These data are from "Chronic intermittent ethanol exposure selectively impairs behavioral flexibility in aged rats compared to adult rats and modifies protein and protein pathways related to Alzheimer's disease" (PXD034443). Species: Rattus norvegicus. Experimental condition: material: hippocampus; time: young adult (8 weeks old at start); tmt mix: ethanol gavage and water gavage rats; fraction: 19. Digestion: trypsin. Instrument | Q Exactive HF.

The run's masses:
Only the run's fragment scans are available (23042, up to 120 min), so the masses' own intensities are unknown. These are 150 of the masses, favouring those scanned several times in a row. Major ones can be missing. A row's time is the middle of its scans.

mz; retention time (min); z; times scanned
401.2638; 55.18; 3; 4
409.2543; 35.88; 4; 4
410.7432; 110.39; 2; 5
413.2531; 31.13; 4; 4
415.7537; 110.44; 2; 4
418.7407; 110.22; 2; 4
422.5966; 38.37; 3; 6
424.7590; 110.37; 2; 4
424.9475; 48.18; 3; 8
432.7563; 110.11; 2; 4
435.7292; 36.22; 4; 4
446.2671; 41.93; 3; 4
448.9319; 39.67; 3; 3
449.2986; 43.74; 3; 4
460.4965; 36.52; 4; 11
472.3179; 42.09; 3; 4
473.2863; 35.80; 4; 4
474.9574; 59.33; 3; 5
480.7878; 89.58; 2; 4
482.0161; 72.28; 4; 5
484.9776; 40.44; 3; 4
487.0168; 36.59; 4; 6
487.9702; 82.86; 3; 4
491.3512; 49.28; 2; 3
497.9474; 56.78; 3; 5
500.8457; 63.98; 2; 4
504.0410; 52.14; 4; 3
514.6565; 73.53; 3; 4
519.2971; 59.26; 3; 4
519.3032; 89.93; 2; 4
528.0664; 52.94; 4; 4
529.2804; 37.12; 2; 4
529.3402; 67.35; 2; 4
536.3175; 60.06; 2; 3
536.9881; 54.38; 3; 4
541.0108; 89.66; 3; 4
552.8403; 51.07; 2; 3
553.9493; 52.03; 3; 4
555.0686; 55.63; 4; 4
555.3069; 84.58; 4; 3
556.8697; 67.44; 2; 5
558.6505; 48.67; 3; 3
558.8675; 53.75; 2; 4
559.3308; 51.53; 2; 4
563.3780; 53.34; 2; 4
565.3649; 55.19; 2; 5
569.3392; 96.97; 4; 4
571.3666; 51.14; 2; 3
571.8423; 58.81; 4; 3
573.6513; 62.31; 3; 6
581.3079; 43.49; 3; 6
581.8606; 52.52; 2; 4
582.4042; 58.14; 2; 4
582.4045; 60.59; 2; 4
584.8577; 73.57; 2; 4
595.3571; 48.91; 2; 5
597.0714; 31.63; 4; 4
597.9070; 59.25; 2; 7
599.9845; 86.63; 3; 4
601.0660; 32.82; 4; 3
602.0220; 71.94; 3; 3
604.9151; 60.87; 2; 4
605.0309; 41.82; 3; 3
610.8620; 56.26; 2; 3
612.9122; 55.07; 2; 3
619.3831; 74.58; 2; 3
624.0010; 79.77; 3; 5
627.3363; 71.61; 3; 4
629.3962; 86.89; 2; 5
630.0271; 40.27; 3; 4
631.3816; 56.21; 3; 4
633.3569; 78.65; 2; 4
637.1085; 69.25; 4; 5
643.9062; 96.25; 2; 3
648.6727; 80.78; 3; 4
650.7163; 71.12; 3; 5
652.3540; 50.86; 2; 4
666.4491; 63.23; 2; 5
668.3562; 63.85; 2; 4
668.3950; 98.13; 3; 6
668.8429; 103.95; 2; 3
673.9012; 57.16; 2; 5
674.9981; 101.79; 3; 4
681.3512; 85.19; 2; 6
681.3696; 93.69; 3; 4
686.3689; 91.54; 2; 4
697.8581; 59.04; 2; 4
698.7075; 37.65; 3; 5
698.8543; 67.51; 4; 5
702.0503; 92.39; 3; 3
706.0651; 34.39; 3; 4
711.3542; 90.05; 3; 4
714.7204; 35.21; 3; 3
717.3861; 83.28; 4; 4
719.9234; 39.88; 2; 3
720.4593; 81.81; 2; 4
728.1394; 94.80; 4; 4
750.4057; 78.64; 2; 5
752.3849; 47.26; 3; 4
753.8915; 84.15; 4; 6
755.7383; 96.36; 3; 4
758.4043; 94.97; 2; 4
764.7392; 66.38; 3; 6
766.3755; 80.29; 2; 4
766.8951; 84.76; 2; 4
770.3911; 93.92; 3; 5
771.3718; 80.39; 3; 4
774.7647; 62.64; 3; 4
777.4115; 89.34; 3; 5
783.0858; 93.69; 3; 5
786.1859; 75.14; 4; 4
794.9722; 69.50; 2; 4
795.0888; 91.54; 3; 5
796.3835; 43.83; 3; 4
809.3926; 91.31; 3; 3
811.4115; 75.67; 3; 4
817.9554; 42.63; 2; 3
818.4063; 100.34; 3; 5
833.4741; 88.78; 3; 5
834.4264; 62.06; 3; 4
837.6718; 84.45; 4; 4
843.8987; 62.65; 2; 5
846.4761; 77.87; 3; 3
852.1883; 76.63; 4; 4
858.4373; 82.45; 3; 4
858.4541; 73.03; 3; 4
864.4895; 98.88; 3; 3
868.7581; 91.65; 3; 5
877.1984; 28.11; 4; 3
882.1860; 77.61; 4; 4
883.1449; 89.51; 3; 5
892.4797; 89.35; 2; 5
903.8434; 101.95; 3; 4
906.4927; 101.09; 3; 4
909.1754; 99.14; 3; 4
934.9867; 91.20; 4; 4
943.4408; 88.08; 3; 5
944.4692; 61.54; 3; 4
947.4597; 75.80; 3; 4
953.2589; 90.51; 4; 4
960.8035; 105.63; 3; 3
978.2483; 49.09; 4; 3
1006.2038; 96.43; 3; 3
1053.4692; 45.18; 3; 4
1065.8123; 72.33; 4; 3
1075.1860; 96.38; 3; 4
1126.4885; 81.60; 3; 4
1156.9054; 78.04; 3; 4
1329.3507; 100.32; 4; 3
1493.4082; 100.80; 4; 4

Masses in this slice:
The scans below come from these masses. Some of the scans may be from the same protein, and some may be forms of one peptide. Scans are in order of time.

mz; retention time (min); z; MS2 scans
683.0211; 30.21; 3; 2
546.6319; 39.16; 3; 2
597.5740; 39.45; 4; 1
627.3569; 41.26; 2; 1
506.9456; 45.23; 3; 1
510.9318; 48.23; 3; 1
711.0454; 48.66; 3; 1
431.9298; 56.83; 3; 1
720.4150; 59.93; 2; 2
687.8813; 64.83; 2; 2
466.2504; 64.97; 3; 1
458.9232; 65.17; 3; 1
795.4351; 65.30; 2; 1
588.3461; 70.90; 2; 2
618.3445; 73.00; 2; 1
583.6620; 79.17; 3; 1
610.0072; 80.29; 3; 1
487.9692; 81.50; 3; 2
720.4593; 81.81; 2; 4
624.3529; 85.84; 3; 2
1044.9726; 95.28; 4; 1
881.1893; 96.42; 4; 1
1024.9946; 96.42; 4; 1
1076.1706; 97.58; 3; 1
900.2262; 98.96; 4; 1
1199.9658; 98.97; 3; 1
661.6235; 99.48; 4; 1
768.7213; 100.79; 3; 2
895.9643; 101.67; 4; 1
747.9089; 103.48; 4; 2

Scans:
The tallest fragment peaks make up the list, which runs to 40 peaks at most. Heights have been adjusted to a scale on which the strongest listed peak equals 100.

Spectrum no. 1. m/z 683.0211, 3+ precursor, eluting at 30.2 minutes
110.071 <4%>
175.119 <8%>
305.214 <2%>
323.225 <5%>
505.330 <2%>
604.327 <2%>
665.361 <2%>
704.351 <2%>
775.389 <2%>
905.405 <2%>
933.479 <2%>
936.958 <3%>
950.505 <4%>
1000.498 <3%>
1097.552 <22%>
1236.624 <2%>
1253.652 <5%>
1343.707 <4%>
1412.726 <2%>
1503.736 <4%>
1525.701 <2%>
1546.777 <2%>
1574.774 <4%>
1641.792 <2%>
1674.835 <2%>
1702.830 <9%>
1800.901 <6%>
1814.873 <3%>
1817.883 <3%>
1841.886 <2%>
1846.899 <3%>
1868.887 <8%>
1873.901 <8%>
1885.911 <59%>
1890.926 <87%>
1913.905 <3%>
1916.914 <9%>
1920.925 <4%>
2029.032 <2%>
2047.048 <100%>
Peaks accounted for:
  2047.048 precursor
  1097.552 y11
  1702.830 b13
  175.119 y1
  1253.652 y12
  1574.774 b12
  1503.736 b11
  950.505 b5
  1343.707 b10
  1000.498 y10
  775.389 y7
  1674.835 a13
  933.479 b5-NH3
  1236.624 y12-NH3
  1641.792 y15
  505.330 b2
  704.351 y6
  1525.701 y14-NH3
  665.361 b3
  1546.777 a12
  305.214 whole tag
Top hit: [TMTpro]-TVC[Carbamidomethyl]ERPGPAAC[Carbamidomethyl]AQVAR (confidence 0.99)

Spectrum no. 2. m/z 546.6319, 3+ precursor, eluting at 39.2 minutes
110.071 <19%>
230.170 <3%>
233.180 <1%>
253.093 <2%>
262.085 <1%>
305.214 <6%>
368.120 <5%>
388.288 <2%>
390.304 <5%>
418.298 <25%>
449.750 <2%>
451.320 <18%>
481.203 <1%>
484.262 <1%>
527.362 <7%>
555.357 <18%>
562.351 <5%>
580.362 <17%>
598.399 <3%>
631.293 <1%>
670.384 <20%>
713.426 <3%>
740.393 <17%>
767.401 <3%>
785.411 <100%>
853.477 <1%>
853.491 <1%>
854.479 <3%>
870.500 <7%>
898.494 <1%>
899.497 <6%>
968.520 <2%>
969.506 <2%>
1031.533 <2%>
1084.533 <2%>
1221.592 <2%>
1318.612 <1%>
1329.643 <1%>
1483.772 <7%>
Peaks accounted for:
  785.411 b4
  418.298 b1
  670.384 b3
  110.071 immonium H
  555.357 b2
  451.320 y1
  580.362 y2
  740.393 y3
  870.500 a5
  527.362 a2
  305.214 whole tag
  390.304 a1
  562.351 y2-H2O
  368.120 int(HDD)
  767.401 b4-H2O
  253.093 int(HD)
  449.750 b5++
  481.203 int(HDDL)
  898.494 b5
  853.477 y4
Top hit: [TMTpro]-LHDDLC[Carbamidomethyl]EK[TMTpro] (confidence 0.99)

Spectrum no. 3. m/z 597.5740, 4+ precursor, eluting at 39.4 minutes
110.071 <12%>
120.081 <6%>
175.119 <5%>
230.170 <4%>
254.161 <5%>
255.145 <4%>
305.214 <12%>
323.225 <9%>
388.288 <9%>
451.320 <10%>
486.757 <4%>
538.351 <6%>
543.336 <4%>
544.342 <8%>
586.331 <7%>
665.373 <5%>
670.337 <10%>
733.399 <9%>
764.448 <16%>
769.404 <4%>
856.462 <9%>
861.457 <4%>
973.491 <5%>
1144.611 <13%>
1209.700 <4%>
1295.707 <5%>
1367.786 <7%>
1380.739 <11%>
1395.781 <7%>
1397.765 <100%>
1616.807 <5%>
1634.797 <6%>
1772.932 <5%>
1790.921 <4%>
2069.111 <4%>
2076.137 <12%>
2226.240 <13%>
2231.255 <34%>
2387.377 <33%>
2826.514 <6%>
Peaks accounted for:
  1397.765 y12
  1144.611 y10
  305.214 whole tag
  1380.739 y12-NH3
  733.399 y6
  544.342 b2-NH3
  586.331 y5
  120.081 immonium F
  175.119 y1
  973.491 b6-NH3
  665.373 int(PRPSVQ)
  254.161 y2-H2O
  861.457 y7
  255.145 y2-NH3
  486.757 b6-H2O++
Top hit: QK[TMTpro]ENADPRPSVQFSNLPR (confidence 0.90)

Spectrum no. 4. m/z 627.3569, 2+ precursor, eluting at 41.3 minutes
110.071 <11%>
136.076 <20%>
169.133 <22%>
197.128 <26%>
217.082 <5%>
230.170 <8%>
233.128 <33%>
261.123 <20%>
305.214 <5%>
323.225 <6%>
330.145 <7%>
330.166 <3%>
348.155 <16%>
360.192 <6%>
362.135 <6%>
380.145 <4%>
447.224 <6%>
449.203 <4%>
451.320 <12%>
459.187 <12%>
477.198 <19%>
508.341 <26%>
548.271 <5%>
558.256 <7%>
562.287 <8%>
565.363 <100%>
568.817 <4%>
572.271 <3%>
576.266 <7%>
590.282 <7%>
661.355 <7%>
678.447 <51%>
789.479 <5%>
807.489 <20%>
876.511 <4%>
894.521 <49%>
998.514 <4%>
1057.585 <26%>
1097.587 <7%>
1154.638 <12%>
Peaks accounted for:
  565.363 y3
  678.447 y4
  894.521 y6
  233.128 int(PY-CO)
  197.128 b2
  1057.585 y7
  508.341 y2
  169.133 a2
  261.123 int(PY)
  136.076 immonium Y
  807.489 y5
  477.198 int(PYSE)
  348.155 int(PYS)
  451.320 y1
  1154.638 y8
  576.266 b5
  330.145 int(PYS-H2O)
  590.282 int(PYSEL)
  558.256 b5-H2O
  447.224 b4
  362.135 int(YSE-H2O)
  360.192 b3
  305.214 whole tag
  217.082 int(SE)
  789.479 y5-H2O
  548.271 a5
  568.817 y8-H2O++
  380.145 int(YSE)
  876.511 y6-H2O
  330.166 int(SEL)
Top hit: VPYSELGGK[TMTpro] (confidence 0.99)

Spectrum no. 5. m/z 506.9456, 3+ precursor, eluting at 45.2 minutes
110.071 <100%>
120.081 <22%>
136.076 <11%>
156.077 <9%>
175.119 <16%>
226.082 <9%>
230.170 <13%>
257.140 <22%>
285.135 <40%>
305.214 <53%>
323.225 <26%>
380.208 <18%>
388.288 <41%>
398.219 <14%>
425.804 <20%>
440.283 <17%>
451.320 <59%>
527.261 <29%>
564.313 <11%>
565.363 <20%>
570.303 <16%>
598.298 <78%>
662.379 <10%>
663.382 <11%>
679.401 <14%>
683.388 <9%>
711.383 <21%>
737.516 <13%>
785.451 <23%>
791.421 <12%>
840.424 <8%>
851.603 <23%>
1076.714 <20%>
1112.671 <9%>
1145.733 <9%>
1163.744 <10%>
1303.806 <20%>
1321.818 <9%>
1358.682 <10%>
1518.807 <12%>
Peaks accounted for:
  110.071 immonium H
  598.298 b5
  451.320 y1
  305.214 whole tag
  285.135 b2
  527.261 b4
  120.081 immonium F
  257.140 a2
  711.383 b6
  565.363 y2
  380.208 b3-H2O
  570.303 a5
  679.401 y3
  398.219 b3
  791.421 y4-NH3
  662.379 y3-NH3
  683.388 a6
  840.424 b7
Top hit: HFLEAIENNK[TMTpro] (confidence 0.99)

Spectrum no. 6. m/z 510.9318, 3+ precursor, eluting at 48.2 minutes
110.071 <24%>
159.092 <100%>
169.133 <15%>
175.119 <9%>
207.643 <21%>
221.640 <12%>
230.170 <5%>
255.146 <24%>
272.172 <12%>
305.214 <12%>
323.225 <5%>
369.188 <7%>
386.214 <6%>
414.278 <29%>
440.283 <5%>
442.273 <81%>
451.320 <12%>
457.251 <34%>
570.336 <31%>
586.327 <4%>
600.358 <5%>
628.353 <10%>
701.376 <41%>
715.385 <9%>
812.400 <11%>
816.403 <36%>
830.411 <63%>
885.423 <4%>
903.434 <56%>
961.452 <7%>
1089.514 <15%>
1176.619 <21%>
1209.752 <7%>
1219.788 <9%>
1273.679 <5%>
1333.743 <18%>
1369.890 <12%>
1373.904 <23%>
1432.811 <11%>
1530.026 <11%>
Peaks accounted for:
  159.092 immonium W
  442.273 b1
  830.411 b4
  903.434 y8
  701.376 y6
  816.403 y7
  457.251 y4
  570.336 y5
  414.278 a1
  255.146 y2-NH3
  110.071 immonium H
  1089.514 y9
  221.640 b1++
  305.214 whole tag
  272.172 y2
  812.400 b4-H2O
  628.353 b2
  175.119 y1
  715.385 b3
  369.188 y3-NH3
  961.452 b5
  386.214 y3
  600.358 a2
  885.423 y8-H2O
Top hit: [TMTpro]-HWSDMLANPR (confidence 0.99)

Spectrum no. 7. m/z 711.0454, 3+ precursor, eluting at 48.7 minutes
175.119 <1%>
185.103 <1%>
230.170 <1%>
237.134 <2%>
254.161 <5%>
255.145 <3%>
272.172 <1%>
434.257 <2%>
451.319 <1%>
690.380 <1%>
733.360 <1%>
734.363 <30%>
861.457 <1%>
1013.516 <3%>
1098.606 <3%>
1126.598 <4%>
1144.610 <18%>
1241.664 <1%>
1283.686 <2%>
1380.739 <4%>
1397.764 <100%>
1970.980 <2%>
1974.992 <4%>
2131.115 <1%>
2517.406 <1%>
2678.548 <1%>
Relative to scan 3, this peptide measures about 256.15 Da lighter. Recurring here: scan 3's y1, y7, y10 and y12.
Peaks accounted for:
  1397.764 y12
  734.363 b4
  1144.610 y10
  254.161 y2-H2O
  1126.598 y10-H2O
  255.145 y2-NH3
  1283.686 y11-NH3
  434.257 b1
  861.457 y7
  690.380 y12-H2O++
  2131.115 precursor
  272.172 y2
  175.119 y1
Top hit: [TMTpro]-ENADPRPSVQFSNLPR (confidence 0.90)

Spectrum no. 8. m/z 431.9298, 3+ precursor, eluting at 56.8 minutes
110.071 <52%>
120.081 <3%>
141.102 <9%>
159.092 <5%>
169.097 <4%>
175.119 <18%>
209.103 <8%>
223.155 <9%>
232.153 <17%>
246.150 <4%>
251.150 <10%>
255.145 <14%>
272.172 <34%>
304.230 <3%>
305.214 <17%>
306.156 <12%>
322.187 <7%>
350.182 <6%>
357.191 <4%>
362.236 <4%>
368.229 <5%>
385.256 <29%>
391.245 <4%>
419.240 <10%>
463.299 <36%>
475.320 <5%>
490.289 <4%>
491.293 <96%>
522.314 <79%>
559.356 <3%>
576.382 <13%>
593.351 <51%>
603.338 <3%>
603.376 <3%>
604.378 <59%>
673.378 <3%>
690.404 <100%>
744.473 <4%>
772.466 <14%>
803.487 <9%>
Peaks accounted for:
  690.404 y6
  491.293 b1
  522.314 y4
  604.378 b2
  110.071 immonium H
  593.351 y5
  463.299 a1
  272.172 y2
  385.256 y3
  175.119 y1
  305.214 whole tag
  772.466 b4
  255.145 y2-NH3
  576.382 a2
  306.156 int(PAH)
  251.150 int(HL)
  419.240 int(LPAH)
  223.155 int(HL-CO)
  141.102 int(PA-CO)
  803.487 y7
  209.103 int(AH)
  322.187 int(AHL)
  159.092 immonium W
  368.229 y3-NH3
  744.473 a4
  169.097 int(PA)
  673.378 y6-NH3
Top hit: [TMTpro]-WLPAHLPR (confidence 0.99)

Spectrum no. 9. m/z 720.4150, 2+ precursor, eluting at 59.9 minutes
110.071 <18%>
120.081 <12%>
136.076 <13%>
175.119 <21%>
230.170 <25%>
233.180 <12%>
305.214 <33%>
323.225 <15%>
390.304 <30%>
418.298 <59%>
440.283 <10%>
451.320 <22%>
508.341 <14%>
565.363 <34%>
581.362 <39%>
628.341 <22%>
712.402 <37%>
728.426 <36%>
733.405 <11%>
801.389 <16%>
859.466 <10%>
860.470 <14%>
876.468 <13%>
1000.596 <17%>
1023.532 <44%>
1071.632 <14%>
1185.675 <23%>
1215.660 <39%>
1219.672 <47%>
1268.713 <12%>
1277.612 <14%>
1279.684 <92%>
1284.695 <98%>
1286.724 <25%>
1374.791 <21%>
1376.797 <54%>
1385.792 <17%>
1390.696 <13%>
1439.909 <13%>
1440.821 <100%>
Peaks accounted for:
  418.298 b1
  581.362 b2
  712.402 b3
  728.426 y4
  565.363 y3
  305.214 whole tag
  390.304 a1
  451.320 y1
  508.341 y2
  136.076 immonium Y
  859.466 y5
Top hit: [TMTpro]-IYMYGGK[TMTpro] (confidence 0.99)

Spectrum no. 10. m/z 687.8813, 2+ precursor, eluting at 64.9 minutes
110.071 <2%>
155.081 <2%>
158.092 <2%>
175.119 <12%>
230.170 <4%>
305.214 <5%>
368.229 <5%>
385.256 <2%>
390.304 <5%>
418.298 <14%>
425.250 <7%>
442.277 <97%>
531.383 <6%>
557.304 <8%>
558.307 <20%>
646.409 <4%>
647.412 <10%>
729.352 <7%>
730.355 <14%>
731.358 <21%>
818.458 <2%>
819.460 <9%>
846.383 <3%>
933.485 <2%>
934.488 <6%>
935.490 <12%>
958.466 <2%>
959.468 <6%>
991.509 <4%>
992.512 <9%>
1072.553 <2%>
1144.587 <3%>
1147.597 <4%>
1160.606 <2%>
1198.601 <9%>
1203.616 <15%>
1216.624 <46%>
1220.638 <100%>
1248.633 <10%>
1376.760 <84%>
Peaks accounted for:
  442.277 y4
  418.298 b1
  175.119 y1
  557.304 y5
  729.352 y7
  425.250 y4-NH3
  531.383 b2
  368.229 y3-NH3
  390.304 a1
  305.214 whole tag
  646.409 b3
  385.256 y3
  933.485 b6
  818.458 b5
  158.092 y1-NH3
Top hit: [TMTpro]-LLDGDDGPLR (confidence 0.99)

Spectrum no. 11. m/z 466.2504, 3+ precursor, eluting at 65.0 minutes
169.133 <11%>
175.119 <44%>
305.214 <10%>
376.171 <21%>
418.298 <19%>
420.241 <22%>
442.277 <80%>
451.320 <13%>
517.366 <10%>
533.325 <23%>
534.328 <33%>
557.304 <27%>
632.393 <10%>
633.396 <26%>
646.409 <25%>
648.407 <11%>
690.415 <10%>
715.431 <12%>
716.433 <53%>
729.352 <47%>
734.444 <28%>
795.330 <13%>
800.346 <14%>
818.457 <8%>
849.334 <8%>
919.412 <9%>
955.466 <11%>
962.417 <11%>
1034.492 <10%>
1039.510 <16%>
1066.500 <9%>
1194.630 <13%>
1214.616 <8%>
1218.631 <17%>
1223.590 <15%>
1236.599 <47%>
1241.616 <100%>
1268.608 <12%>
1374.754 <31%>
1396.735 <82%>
Compared with scan 10, this peptide measures about 21.98 Da heavier. Shared peaks include scan 10's b1, b3, y1, y4 and y5. Shifted by that mass: scan 10's b6 to 955.466.
Peaks accounted for:
  1396.735 precursor
  442.277 y4
  175.119 y1
  557.304 y5
  646.409 b3
  376.171 y7++
  418.298 b1
  955.466 b6
  962.417 y9-NH3
  305.214 whole tag
  849.334 y8-NH3
Top hit: [TMTpro]-LLDGDDGPLR with a sodium ion in place of a proton (+21.982 Da); the site is not settled (confidence 0.90)

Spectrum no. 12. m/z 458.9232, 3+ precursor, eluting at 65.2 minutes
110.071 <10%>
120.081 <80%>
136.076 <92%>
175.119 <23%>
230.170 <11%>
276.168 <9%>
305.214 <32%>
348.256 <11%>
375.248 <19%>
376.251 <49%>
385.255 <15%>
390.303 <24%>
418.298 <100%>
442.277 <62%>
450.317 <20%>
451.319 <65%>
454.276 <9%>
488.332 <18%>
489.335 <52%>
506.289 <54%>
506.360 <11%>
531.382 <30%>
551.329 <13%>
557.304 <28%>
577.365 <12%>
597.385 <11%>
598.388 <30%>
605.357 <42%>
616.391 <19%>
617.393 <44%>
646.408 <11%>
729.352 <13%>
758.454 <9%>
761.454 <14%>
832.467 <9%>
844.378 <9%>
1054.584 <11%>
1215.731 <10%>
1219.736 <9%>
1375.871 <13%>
Same neutral mass as scan 10, in a different charge state and at about the same time. Shared peaks include scan 10's b1, b2, b3, y1, y3, y4, y5 and y7.
Peaks accounted for:
  418.298 b1
  442.277 y4
  305.214 whole tag
  531.382 b2
  557.304 y5
  390.303 a1
  175.119 y1
  385.255 y3
  729.352 y7
  646.408 b3
  844.378 y8
Top hit: [TMTpro]-LLDGDDGPLR (confidence 0.99)

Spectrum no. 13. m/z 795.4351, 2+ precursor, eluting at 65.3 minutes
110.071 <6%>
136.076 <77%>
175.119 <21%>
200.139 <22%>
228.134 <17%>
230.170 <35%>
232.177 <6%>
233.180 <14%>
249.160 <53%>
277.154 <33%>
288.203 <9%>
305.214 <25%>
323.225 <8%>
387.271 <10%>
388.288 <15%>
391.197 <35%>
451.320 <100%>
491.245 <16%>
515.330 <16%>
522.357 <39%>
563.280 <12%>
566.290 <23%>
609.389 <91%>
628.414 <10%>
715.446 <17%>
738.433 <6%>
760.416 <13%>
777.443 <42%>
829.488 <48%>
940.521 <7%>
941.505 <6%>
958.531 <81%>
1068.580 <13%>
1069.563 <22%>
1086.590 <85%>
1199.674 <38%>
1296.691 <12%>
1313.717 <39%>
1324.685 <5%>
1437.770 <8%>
Peaks accounted for:
  1086.590 y9
  958.531 y8
  136.076 immonium Y
  249.160 a2
  829.488 y7
  1313.717 y11
  1199.674 y10
  391.197 b3
  277.154 b2
  1069.563 y9-NH3
  200.139 int(LN-CO)
  175.119 y1
  715.446 y6
  228.134 int(LN)
  515.330 y4
  1068.580 y9-H2O
  1296.691 y11-NH3
  628.414 y5
  387.271 y3
  288.203 y2
  940.521 y8-H2O
  941.505 y8-NH3
Top hit: YLNLQENSIQVIR (confidence 0.99)

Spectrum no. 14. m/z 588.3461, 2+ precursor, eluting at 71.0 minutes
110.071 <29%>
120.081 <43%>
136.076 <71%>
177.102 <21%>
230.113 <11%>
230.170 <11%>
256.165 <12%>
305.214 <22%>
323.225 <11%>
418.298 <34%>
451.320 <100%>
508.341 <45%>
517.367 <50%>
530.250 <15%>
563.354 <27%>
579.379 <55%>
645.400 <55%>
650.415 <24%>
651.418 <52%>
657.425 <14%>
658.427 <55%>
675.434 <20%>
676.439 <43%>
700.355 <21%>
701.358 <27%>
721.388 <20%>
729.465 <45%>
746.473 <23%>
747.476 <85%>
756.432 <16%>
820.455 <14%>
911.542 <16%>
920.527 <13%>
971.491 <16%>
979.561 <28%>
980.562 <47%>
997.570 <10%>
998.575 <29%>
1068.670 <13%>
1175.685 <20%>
Peaks accounted for: no ion series assigned
Top hit: unknown

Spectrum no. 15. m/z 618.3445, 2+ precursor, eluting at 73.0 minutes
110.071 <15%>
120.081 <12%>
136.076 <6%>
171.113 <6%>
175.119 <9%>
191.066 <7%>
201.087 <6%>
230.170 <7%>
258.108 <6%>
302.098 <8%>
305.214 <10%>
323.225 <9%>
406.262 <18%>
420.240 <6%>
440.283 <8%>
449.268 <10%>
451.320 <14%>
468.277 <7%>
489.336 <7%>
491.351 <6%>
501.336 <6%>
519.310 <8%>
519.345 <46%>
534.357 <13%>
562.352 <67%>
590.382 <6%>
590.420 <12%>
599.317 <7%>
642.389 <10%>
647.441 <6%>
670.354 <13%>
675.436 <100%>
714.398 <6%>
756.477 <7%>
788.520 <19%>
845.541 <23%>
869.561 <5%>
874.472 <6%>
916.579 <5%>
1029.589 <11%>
Peaks accounted for:
  675.436 b4
  562.352 b3
  845.541 b6
  788.520 b5
  534.357 a3
  305.214 whole tag
  449.268 b2
  302.098 y3-H2O
  191.066 y2
  647.441 a4
  171.113 int(GI)
  258.108 int(GAE)
  201.087 int(AE)
  916.579 b7
Top hit: [TMTpro]-SGIIIGAEGD (confidence 0.99)

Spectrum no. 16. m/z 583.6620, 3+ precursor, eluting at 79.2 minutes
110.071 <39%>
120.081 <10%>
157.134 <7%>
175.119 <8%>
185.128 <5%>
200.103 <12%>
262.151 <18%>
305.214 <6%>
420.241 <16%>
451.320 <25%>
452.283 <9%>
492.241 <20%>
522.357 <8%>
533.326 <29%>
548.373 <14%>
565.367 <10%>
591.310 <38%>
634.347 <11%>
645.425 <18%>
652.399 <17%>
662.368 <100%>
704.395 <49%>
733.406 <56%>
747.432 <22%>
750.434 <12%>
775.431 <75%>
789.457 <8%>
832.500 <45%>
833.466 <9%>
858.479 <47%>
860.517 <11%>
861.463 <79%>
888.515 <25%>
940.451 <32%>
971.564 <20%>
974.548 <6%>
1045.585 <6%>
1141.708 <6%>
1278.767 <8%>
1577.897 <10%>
Peaks accounted for:
  662.368 b3
  861.463 b5
  775.431 y7
  733.406 b4
  704.395 y6
  591.310 y5
  533.326 b2
  888.515 y8
  492.241 y4
  262.151 y2
  420.241 b1
  200.103 int(AQ)
  833.466 a5
  175.119 y1
  157.134 int(IA-CO)
  974.548 b6
  305.214 whole tag
  1045.585 b7
  185.128 int(IA)
Top hit: [TMTpro]-DLEAQIAIVTESR (confidence 0.99)
Likely also present: [TMTpro]-SANGLLMLPPK[TMTpro] (3+, m/z 583.69): y1 451.320, y2 548.373, b4 634.347, y3 645.425, b5 747.432, b6 860.517

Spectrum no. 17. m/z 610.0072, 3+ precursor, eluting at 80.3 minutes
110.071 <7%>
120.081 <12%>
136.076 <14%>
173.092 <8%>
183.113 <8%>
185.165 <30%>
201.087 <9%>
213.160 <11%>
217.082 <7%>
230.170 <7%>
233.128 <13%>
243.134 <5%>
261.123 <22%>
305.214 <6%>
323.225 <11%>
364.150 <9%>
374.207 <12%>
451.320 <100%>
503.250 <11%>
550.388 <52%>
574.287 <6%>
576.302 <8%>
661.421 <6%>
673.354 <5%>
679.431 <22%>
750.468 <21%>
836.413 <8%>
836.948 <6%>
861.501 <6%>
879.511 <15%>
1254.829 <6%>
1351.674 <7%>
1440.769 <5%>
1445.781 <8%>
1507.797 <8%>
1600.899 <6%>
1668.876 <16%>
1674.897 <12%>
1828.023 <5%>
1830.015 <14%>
Peaks accounted for:
  451.320 y1
  550.388 y2
  185.165 a2
  679.431 y3
  261.123 int(PY)
  750.468 y4
  879.511 y5
  136.076 immonium Y
  233.128 int(PY-CO)
  374.207 int(PYI)
  120.081 immonium F
  213.160 b2
  503.250 int(PYIE)
  201.087 int(EA)
  364.150 int(SEF)
  576.302 b5
  173.092 int(EA-CO)
  836.413 b7
  217.082 int(SE)
  661.421 y3-H2O
  861.501 y5-H2O
  305.214 whole tag
  574.287 int(PYIEA)
  243.134 int(IE)
  673.354 b6
Top hit: LVSEFPYIEAEVK[TMTpro] (confidence 0.99)

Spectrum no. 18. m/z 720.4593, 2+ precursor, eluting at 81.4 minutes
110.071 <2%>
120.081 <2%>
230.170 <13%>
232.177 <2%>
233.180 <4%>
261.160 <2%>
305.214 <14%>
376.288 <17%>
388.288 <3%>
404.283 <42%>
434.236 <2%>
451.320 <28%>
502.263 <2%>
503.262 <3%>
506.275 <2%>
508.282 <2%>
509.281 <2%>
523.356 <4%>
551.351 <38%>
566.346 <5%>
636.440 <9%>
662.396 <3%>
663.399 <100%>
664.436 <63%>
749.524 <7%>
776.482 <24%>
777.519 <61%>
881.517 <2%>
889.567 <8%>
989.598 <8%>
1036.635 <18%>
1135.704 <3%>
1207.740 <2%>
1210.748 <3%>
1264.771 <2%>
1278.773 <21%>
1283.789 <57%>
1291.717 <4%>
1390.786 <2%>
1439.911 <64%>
Peaks accounted for:
  663.399 y3
  1439.911 precursor
  664.436 b3
  777.519 b4
  404.283 b1
  551.351 b2
  451.320 y1
  776.482 y4
  1036.635 y6
  376.288 a1
  305.214 whole tag
  636.440 a3
  989.598 b6
  889.567 y5
  749.524 a4
  566.346 y2
  523.356 a2
  261.160 int(FL)
  120.081 immonium F
Top hit: [TMTpro]-VFLLPDK[TMTpro] (confidence 0.99)

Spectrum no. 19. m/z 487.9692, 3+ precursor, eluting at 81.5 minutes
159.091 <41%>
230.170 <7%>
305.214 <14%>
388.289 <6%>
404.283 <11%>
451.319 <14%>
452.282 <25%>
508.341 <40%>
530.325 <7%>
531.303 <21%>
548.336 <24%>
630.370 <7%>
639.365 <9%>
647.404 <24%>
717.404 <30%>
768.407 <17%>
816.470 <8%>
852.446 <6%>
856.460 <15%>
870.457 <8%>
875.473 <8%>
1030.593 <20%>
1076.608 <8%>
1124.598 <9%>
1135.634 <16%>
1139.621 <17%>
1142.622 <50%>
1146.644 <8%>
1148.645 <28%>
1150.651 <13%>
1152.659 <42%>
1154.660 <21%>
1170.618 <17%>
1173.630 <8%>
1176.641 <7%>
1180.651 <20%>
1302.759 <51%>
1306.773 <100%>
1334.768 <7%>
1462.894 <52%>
Peaks accounted for: no ion series assigned
Top hit: none found

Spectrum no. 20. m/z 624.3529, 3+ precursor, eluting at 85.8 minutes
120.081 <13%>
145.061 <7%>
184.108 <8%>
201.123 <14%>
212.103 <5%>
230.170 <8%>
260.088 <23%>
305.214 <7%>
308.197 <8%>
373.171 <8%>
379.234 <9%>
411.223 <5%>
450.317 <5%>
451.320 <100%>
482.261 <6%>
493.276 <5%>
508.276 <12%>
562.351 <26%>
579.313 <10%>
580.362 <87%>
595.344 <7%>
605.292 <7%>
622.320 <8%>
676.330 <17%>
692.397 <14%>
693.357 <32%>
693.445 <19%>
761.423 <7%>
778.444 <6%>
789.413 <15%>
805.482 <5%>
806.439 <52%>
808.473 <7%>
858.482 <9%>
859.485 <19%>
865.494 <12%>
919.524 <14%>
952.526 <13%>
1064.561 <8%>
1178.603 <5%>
Peaks accounted for:
  451.320 y1
  580.362 y2
  806.439 b8
  693.357 b7
  562.351 y2-H2O
  260.088 int(SGD)
  693.445 y3
  676.330 b7-NH3
  789.413 b8-NH3
  919.524 b9
  201.123 int(LS)
  952.526 y6
  865.494 y5
  508.276 int(PPLAE)
  579.313 int(PPLAEA)
  379.234 int(PPLA)
  373.171 int(LSGD)
  622.320 b6
  184.108 a2
  308.197 int(PPL)
  145.061 int(SG)
  605.292 b6-NH3
  808.473 y4
  305.214 whole tag
  595.344 int(PLAEAL)
  482.261 int(PLAEA)
  778.444 a8
  1178.603 b12
  212.103 b2
  411.223 int(PLAE)
  493.276 b5
Top hit: NPPLAEALLSGDLEK[TMTpro] (confidence 0.99)

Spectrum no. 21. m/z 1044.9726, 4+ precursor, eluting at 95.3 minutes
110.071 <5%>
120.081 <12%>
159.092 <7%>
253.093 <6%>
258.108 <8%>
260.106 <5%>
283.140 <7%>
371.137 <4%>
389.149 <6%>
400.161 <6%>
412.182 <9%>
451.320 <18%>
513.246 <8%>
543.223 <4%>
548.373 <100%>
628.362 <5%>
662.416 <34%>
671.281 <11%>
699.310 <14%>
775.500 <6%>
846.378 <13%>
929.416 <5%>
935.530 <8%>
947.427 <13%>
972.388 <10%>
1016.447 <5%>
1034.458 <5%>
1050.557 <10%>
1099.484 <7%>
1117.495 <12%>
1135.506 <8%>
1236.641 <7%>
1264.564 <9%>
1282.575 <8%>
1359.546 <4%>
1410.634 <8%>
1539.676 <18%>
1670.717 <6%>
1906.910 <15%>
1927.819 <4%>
Peaks accounted for:
  548.373 y2
  662.416 y3
  451.320 y1
  1539.676 b13
  1906.910 y13
  699.310 b6
  947.427 b8
  846.378 b7
  1117.495 b10-H2O
  120.081 immonium F
  671.281 int(PGQEMQ)
  1050.557 y6
  412.182 int(PGQE)
  1264.564 b11-H2O
  1135.506 b10
  513.246 b4
  1410.634 b12
  1282.575 b11
  935.530 y5
  258.108 int(QE)
  283.140 int(ANP)
  1236.641 y7
  159.092 immonium W
  775.500 y4
  400.161 b3
  1670.717 b14
  253.093 b2
  389.149 int(QEM)
  929.416 b8-H2O
  1034.458 b9
  110.071 immonium H
  1016.447 b9-H2O
  260.106 int(MQ)
  1927.819 b16
  543.223 int(PGQEM)
  371.137 int(QEM-H2O)
Top hit: HDFIGEFTSTFQEMQEGTANPGQEMQWDC[Carbamidomethyl]INPK[TMTpro] (confidence 0.99)

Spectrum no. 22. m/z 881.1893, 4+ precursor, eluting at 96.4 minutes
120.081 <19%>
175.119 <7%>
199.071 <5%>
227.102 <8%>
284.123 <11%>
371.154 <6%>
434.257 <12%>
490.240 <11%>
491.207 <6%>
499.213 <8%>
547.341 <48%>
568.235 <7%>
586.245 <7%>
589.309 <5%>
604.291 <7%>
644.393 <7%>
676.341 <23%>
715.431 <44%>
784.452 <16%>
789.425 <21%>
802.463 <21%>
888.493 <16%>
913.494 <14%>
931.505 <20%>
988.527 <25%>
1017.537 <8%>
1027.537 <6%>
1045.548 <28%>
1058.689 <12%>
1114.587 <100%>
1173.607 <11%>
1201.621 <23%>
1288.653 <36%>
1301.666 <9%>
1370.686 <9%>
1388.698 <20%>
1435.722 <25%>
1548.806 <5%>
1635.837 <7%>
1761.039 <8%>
Peaks accounted for:
  1114.587 y9
  547.341 b2
  715.431 b4
  1288.653 y11
  1045.548 b8
  988.527 b7
  1435.722 y12
  676.341 y5
  1201.621 y10
  802.463 b5
  789.425 y6
  1388.698 b12
  931.505 b6
  120.081 immonium F
  784.452 b5-H2O
  888.493 y7
  913.494 b6-H2O
  434.257 b1
  1173.607 b10
  284.123 int(PAD)
  490.240 y3
  1370.686 b12-H2O
  1301.666 b11
  1017.537 y8
  227.102 int(PE)
  499.213 int(PASEGG)
  644.393 b3
  175.119 y1
  1635.837 y14
  371.154 int(SPAD)
  1027.537 b8-H2O
  589.309 y4
  1548.806 y13
Top hit: [TMTpro]-ELPASEGGAGQSPADSGASLFSSPEVLSVWER (confidence 0.99)

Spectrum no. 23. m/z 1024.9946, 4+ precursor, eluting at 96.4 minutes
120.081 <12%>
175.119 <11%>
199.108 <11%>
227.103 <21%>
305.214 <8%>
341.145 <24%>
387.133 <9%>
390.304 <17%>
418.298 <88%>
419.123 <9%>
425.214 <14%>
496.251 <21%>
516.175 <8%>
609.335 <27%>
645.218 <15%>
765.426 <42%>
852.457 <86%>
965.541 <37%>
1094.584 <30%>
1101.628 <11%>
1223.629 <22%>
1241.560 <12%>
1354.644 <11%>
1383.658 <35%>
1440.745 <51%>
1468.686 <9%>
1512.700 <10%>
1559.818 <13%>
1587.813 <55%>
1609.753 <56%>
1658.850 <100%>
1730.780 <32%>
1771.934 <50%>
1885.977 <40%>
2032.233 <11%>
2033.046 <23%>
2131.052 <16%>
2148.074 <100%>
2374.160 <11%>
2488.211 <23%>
Peaks accounted for:
  1658.850 b12
  2148.074 b16
  418.298 b1
  852.457 y8
  1609.753 y14
  1587.813 b11
  1440.745 b10
  1771.934 b13
  765.426 y7
  1885.977 b14
  965.541 y9
  1383.658 y12
  1094.584 y10
  609.335 y5
  341.145 int(PEN)
  2488.211 b19
  2033.046 b15
  1223.629 y11
  496.251 y4
  227.103 int(PE)
  390.304 a1
  2131.052 b16-NH3
  645.218 int(PEC[Carbamidomethyl]EE)
  425.214 y3
  1559.818 a11
  120.081 immonium F
  175.119 y1
  1101.628 b7
  2374.160 b18
  199.108 int(PE-CO)
  1512.700 y13
  419.123 int(EC[Carbamidomethyl]E)
  387.133 int(PEC[Carbamidomethyl])
  305.214 whole tag
  516.175 int(PEC[Carbamidomethyl]E)
Top hit: [TMTpro]-IPPNFEVSHDFAINFDPENPEC[Carbamidomethyl]EEISGVIASYR (confidence 0.99)

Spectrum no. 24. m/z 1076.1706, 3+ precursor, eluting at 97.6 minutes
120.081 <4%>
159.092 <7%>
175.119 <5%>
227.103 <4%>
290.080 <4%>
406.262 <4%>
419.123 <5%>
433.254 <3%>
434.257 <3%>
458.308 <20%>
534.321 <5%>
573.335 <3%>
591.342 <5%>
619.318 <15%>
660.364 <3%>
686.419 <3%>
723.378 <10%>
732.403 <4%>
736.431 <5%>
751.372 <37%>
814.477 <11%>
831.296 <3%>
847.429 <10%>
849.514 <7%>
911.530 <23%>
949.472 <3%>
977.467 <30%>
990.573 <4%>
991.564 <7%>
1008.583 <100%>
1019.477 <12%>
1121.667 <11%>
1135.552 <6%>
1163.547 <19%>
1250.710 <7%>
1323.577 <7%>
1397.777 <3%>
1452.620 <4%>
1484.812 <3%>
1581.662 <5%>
Peaks accounted for:
  1008.583 y10
  751.372 b4
  977.467 b6
  911.530 y9
  458.308 y4
  1163.547 b7
  1121.667 y11
  814.477 y8
  723.378 a4
  991.564 y10-NH3
  1323.577 b8
  159.092 immonium W
  1250.710 y12
  1135.552 a7
  419.123 int(C[Carbamidomethyl]EE)
  534.321 b2
  175.119 y1
  1581.662 b10
  591.342 b3
  120.081 immonium F
  1452.620 b9
  290.080 int(C[Carbamidomethyl]E)
  406.262 b1
  227.103 int(PE)
  990.573 y10-H2O
  831.296 int(PEWC[Carbamidomethyl]EE)
  686.419 y6
  949.472 a6
  1397.777 y13
  573.335 y5
  1484.812 y14
Top hit: [TMTpro]-TQGC[Carbamidomethyl]PEWC[Carbamidomethyl]EEC[Carbamidomethyl]SFELPPGALDGLLR via the M+1 peak (confidence 0.99)

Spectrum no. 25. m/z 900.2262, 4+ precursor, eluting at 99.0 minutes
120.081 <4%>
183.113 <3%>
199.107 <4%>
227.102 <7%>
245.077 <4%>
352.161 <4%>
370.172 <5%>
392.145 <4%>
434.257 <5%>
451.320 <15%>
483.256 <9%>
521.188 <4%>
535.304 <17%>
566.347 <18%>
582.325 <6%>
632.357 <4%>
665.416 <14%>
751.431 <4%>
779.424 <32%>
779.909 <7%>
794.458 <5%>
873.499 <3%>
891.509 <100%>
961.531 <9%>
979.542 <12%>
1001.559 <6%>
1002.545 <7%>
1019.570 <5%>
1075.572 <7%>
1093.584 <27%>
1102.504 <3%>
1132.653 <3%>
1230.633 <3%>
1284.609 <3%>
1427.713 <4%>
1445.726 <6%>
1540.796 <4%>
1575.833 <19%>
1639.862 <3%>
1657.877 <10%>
Peaks accounted for:
  891.509 y5
  779.424 b4
  1093.584 b7
  1575.833 b12
  566.347 y2
  535.304 b2
  451.320 y1
  665.416 y3
  979.542 b6
  1657.877 b13-NH3
  961.531 b6-H2O
  483.256 int(PGTNL)
  227.102 int(PE)
  1075.572 b7-H2O
  1002.545 y6-NH3
  1445.726 b11-NH3
  582.325 int(PGTNLV)
  1001.559 y6-H2O
  794.458 y4
  370.172 int(NPGT)
  434.257 b1
  1019.570 y6
  392.145 int(FED)
  120.081 immonium F
  199.107 int(TP)
  632.357 b3
  245.077 int(ED)
  751.431 a4
  521.188 int(FEDE)
  1230.633 b9-NH3
  873.499 y5-H2O
  1132.653 y7
Top hit: [TMTpro]-ETPFLSNPGTNLVFEDEVTALQPEVDK[TMTpro] (confidence 0.99)

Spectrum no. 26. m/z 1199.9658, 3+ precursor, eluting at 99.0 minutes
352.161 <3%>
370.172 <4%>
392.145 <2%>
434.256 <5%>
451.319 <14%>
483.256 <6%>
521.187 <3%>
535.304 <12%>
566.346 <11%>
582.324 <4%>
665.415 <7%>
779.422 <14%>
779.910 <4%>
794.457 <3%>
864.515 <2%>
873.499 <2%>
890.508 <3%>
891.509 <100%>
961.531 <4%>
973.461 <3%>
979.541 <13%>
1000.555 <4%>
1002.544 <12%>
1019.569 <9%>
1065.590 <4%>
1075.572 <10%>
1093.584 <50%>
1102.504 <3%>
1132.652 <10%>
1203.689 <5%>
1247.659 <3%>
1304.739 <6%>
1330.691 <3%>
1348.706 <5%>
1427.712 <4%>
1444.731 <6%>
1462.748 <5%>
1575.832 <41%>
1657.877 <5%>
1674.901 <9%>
Same neutral mass as scan 25, in a different charge state and at about the same time. Shared peaks include scan 25's b12, y1, y2, y3, y4, y5, y6 and y7.
Peaks accounted for:
  891.509 y5
  1093.584 b7
  1575.832 b12
  779.422 b4
  451.319 y1
  979.541 b6
  1002.544 y6-NH3
  535.304 b2
  566.346 y2
  1132.652 y7
  1075.572 b7-H2O
  1019.569 y6
  1674.901 b13
  665.415 y3
  483.256 int(PGTNL)
  1444.731 b11-H2O
  1304.739 y9
  1657.877 b13-NH3
  1462.748 b11
  434.256 b1
  1203.689 y8
  1348.706 b10
  582.324 int(PGTNLV)
  961.531 b6-H2O
  370.172 int(NPGT)
  1065.590 a7
  1247.659 b9
  794.457 y4
  521.187 int(FEDE)
  1330.691 b10-H2O
  392.145 int(FED)
  873.499 y5-H2O
Top hit: [TMTpro]-ETPFLSNPGTNLVFEDEVTALQPEVDK[TMTpro] (confidence 0.99)

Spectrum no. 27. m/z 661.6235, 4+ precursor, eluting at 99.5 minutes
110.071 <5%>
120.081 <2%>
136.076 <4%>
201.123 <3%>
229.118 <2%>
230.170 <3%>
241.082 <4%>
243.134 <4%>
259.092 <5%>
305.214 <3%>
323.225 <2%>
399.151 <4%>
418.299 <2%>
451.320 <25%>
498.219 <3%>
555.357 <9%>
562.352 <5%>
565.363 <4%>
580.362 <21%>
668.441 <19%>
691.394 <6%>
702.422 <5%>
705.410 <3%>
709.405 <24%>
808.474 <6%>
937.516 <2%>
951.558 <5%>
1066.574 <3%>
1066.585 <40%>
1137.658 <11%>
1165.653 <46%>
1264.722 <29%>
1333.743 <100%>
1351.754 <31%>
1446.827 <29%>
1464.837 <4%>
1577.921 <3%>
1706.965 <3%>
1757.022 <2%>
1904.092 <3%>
Peaks accounted for:
  1333.743 b10-H2O
  1165.653 b8
  1066.585 b7
  1351.754 b10
  1264.722 b9
  1446.827 b11-H2O
  451.320 y1
  709.405 y3
  580.362 y2
  668.441 b3
  1137.658 a8
  555.357 b2
  691.394 y3-H2O
  808.474 y4
  562.352 y2-H2O
  259.092 int(EE)
  110.071 immonium H
  951.558 b6
  399.151 int(PADD)
  243.134 int(IE)
  241.082 int(EE-H2O)
  1464.837 b11
  201.123 int(SI)
  1706.965 b13
  305.214 whole tag
  498.219 int(PADDV)
  1577.921 b12
  229.118 int(EV)
  937.516 y5
  418.299 b1
Top hit: [TMTpro]-LHLPADDVVSIIEEVEEK[TMTpro] (confidence 0.99)

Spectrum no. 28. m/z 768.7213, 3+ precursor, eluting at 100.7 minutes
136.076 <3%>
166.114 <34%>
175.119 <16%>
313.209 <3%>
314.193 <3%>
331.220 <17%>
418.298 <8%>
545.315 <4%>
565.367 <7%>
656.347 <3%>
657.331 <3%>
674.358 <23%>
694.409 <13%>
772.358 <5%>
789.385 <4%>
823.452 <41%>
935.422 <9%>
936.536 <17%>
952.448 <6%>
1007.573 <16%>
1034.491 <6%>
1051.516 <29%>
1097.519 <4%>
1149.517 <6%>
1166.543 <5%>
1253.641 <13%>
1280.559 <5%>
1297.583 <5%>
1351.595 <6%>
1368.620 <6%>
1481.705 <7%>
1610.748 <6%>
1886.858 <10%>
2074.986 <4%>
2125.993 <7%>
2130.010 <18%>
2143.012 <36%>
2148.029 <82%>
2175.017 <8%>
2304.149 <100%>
Peaks accounted for:
  2304.149 precursor
  823.452 b4
  166.114 y2++
  1051.516 y8
  674.358 y5
  936.536 b5
  331.220 y2
  1007.573 b6
  175.119 y1
  1253.641 b8
  694.409 b3
  1886.858 y15
  935.422 y7-NH3
  418.298 b1
  1481.705 y12
  565.367 b2
  1149.517 y9-NH3
  1610.748 y13
  1034.491 y8-NH3
  1368.620 y11
  1351.595 y11-NH3
  952.448 y7
  1280.559 y10-NH3
  772.358 y6-NH3
  1166.543 y9
  1297.583 y10
  545.315 y4
  789.385 y6
  657.331 y5-NH3
  656.347 y5-H2O
  313.209 y2-H2O
  136.076 immonium Y
  314.193 y2-NH3
Top hit: [TMTpro]-LFEELAMDVYDEVDRR (confidence 0.99)

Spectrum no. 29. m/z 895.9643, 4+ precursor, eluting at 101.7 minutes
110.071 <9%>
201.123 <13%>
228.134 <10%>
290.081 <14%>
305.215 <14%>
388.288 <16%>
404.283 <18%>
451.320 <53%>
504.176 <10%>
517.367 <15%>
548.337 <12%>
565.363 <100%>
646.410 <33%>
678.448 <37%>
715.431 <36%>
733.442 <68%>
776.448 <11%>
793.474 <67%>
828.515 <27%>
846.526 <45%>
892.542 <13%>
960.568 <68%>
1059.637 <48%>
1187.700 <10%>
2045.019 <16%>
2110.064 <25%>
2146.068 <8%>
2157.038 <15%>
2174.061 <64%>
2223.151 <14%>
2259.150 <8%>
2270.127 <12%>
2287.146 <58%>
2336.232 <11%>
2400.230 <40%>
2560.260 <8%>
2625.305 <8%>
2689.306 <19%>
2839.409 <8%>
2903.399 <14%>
Peaks accounted for:
  565.363 y2
  733.442 b4
  960.568 b6
  793.474 y4
  2174.061 b16
  2287.146 b17
  451.320 y1
  1059.637 b7
  846.526 b5
  2400.230 b18
  678.448 y3
  715.431 b4-H2O
  646.410 b3
  828.515 b5-H2O
  2110.064 b16-CH4SO
  2689.306 b20
  404.283 b1
  2045.019 b15
  2157.038 b16-NH3
  517.367 b2
  2223.151 b17-CH4SO
  290.081 int(C[Carbamidomethyl]E)
  2903.399 b22
  305.215 whole tag
  892.542 y5
  201.123 int(SI)
  2270.127 b17-NH3
  548.337 y2-NH3
  2336.232 b18-CH4SO
  776.448 y4-NH3
  1187.700 b8
  504.176 int(C[Carbamidomethyl]EVD)
  228.134 int(IN)
  110.071 immonium H
  2146.068 a16
  2259.150 a17
  2560.260 b19
  2625.305 b20-CH4SO
  2839.409 b22-CH4SO
Top hit: [TMTpro]-VLESINVQM[Oxidation]DEDTLHEILC[Carbamidomethyl]EVDLNK[TMTpro] (confidence 0.99)

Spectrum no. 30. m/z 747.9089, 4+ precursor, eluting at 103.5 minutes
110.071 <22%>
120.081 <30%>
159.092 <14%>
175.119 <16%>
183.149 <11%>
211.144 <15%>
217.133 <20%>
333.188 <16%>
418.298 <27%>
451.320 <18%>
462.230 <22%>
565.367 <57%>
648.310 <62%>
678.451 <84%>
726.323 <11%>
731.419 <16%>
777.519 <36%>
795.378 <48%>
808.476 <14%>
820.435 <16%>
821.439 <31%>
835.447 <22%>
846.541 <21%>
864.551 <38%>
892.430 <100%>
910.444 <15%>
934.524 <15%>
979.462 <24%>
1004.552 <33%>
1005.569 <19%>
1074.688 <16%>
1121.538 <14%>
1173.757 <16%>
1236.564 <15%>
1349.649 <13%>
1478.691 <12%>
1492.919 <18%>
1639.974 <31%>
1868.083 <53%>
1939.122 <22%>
Peaks accounted for:
  892.430 y7
  678.451 b3
  648.310 y5
  565.367 b2
  1868.083 b14
  795.378 y6
  864.551 b5
  777.519 b4
  1639.974 b12
  120.081 immonium F
  418.298 b1
  979.462 y8
  110.071 immonium H
  462.230 y4
  1939.122 b15
  846.541 b5-H2O
  1492.919 b11-H2O
  333.188 y3
  175.119 y1
  1173.757 b8
  1074.688 b7
  1236.564 y11
  211.144 int(PL)
  159.092 immonium W
  1121.538 y10
  1349.649 y12
  1478.691 y13
  183.149 int(PL-CO)
Top hit: [TMTpro]-LFLVSPLVISHEIDAASPFWEASR (confidence 0.99)

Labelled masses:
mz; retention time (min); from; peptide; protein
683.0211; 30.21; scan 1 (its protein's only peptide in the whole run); [TMTpro]-TVC[Carbamidomethyl]ERPGPAAC[Carbamidomethyl]AQVAR; Usp35 (rests on one peptide)
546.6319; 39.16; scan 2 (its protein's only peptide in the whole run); [TMTpro]-LHDDLC[Carbamidomethyl]EK[TMTpro]; Lrrc47 (rests on one peptide)
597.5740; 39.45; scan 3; QK[TMTpro]ENADPRPSVQFSNLPR; Ddi2
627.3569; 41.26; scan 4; VPYSELGGK[TMTpro]; Syt1
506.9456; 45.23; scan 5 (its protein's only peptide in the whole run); HFLEAIENNK[TMTpro]; Zc3h15 (rests on one peptide)
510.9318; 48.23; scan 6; [TMTpro]-HWSDMLANPR; Syt1 (or a close relative)
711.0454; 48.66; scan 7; [TMTpro]-ENADPRPSVQFSNLPR; Ddi2
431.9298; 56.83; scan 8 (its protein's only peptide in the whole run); [TMTpro]-WLPAHLPR; Nwd2 (rests on one peptide)
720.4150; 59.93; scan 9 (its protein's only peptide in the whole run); [TMTpro]-IYMYGGK[TMTpro]; Atrn (rests on one peptide)
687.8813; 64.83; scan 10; [TMTpro]-LLDGDDGPLR; Cpne6
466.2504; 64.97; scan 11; [TMTpro]-LLDGDDGPLR, carrying a sodium ion in place of a proton (+21.982 Da) at an undetermined site; Cpne6
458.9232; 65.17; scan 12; [TMTpro]-LLDGDDGPLR; Cpne6
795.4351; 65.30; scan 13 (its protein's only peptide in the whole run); YLNLQENSIQVIR; Lrrc4b (rests on one peptide)
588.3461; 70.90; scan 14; unlabelled; -
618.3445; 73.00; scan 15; [TMTpro]-SGIIIGAEGD; Slc8a2
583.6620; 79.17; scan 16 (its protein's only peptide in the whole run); [TMTpro]-DLEAQIAIVTESR; Pgs1 (rests on one peptide)
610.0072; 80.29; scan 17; LVSEFPYIEAEVK[TMTpro]; Gpd2
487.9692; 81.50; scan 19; unlabelled; -
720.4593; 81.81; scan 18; [TMTpro]-VFLLPDK[TMTpro]; Syt1 (or a close relative)
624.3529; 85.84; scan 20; NPPLAEALLSGDLEK[TMTpro]; Ddi2
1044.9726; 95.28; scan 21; HDFIGEFTSTFQEMQEGTANPGQEMQWDC[Carbamidomethyl]INPK[TMTpro]; Cpne6
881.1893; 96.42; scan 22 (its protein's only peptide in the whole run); [TMTpro]-ELPASEGGAGQSPADSGASLFSSPEVLSVWER; Rab11fip5 (rests on one peptide)
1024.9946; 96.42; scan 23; [TMTpro]-IPPNFEVSHDFAINFDPENPEC[Carbamidomethyl]EEISGVIASYR; Cpne6
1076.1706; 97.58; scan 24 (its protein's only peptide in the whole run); [TMTpro]-TQGC[Carbamidomethyl]PEWC[Carbamidomethyl]EEC[Carbamidomethyl]SFELPPGALDGLLR via the M+1 peak; Rab11fip5 (rests on one peptide)
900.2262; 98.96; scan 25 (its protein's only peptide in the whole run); [TMTpro]-ETPFLSNPGTNLVFEDEVTALQPEVDK[TMTpro]; Nt5e (rests on one peptide)
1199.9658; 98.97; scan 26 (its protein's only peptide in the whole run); [TMTpro]-ETPFLSNPGTNLVFEDEVTALQPEVDK[TMTpro]; Nt5e (rests on one peptide)
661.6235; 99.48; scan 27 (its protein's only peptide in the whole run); [TMTpro]-LHLPADDVVSIIEEVEEK[TMTpro]; Vgf (rests on one peptide)
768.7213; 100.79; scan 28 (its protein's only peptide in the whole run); [TMTpro]-LFEELAMDVYDEVDRR; Git1 (or a close relative) (rests on one peptide)
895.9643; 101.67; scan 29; [TMTpro]-VLESINVQM[Oxidation]DEDTLHEILC[Carbamidomethyl]EVDLNK[TMTpro]; Gpd2
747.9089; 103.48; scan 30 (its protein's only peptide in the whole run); [TMTpro]-LFLVSPLVISHEIDAASPFWEASR; Kcnj9 (rests on one peptide)

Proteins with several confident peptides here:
- Scans 3, 7 and 20: 3 peptides of DNA damage inducible 1 homolog 2 (Ddi2, A0A8I5Y0Y2). These scans cover residues 76-93 and 156-170 of its 986 residues.
- Scans 4, 6 and 18: 3 peptides of Synaptotagmin-1 (Syt1, P21707). These scans cover residues 183-189, 214-222 and 389-398 of its 421 residues. 2 of the peptides could also come from a close relative.
- Scans 10, 11, 12, 21 and 23: 3 peptides of Copine-6 (Cpne6, A6KH05). These scans cover residues 236-268, 366-398 and 481-490 of its 557 residues.
- Scans 17 and 29: 2 peptides of Glycerol-3-phosphate dehydrogenase, mitochondrial (Gpd2, P35571). These scans cover residues 526-538 and 651-675 of its 727 residues.
- Scans 22 and 24: 2 peptides of Rab11 family-interacting protein 5 (Rab11fip5, A0A0G2K1W1). These scans cover residues 63-87 and 751-782 of its 1317 residues.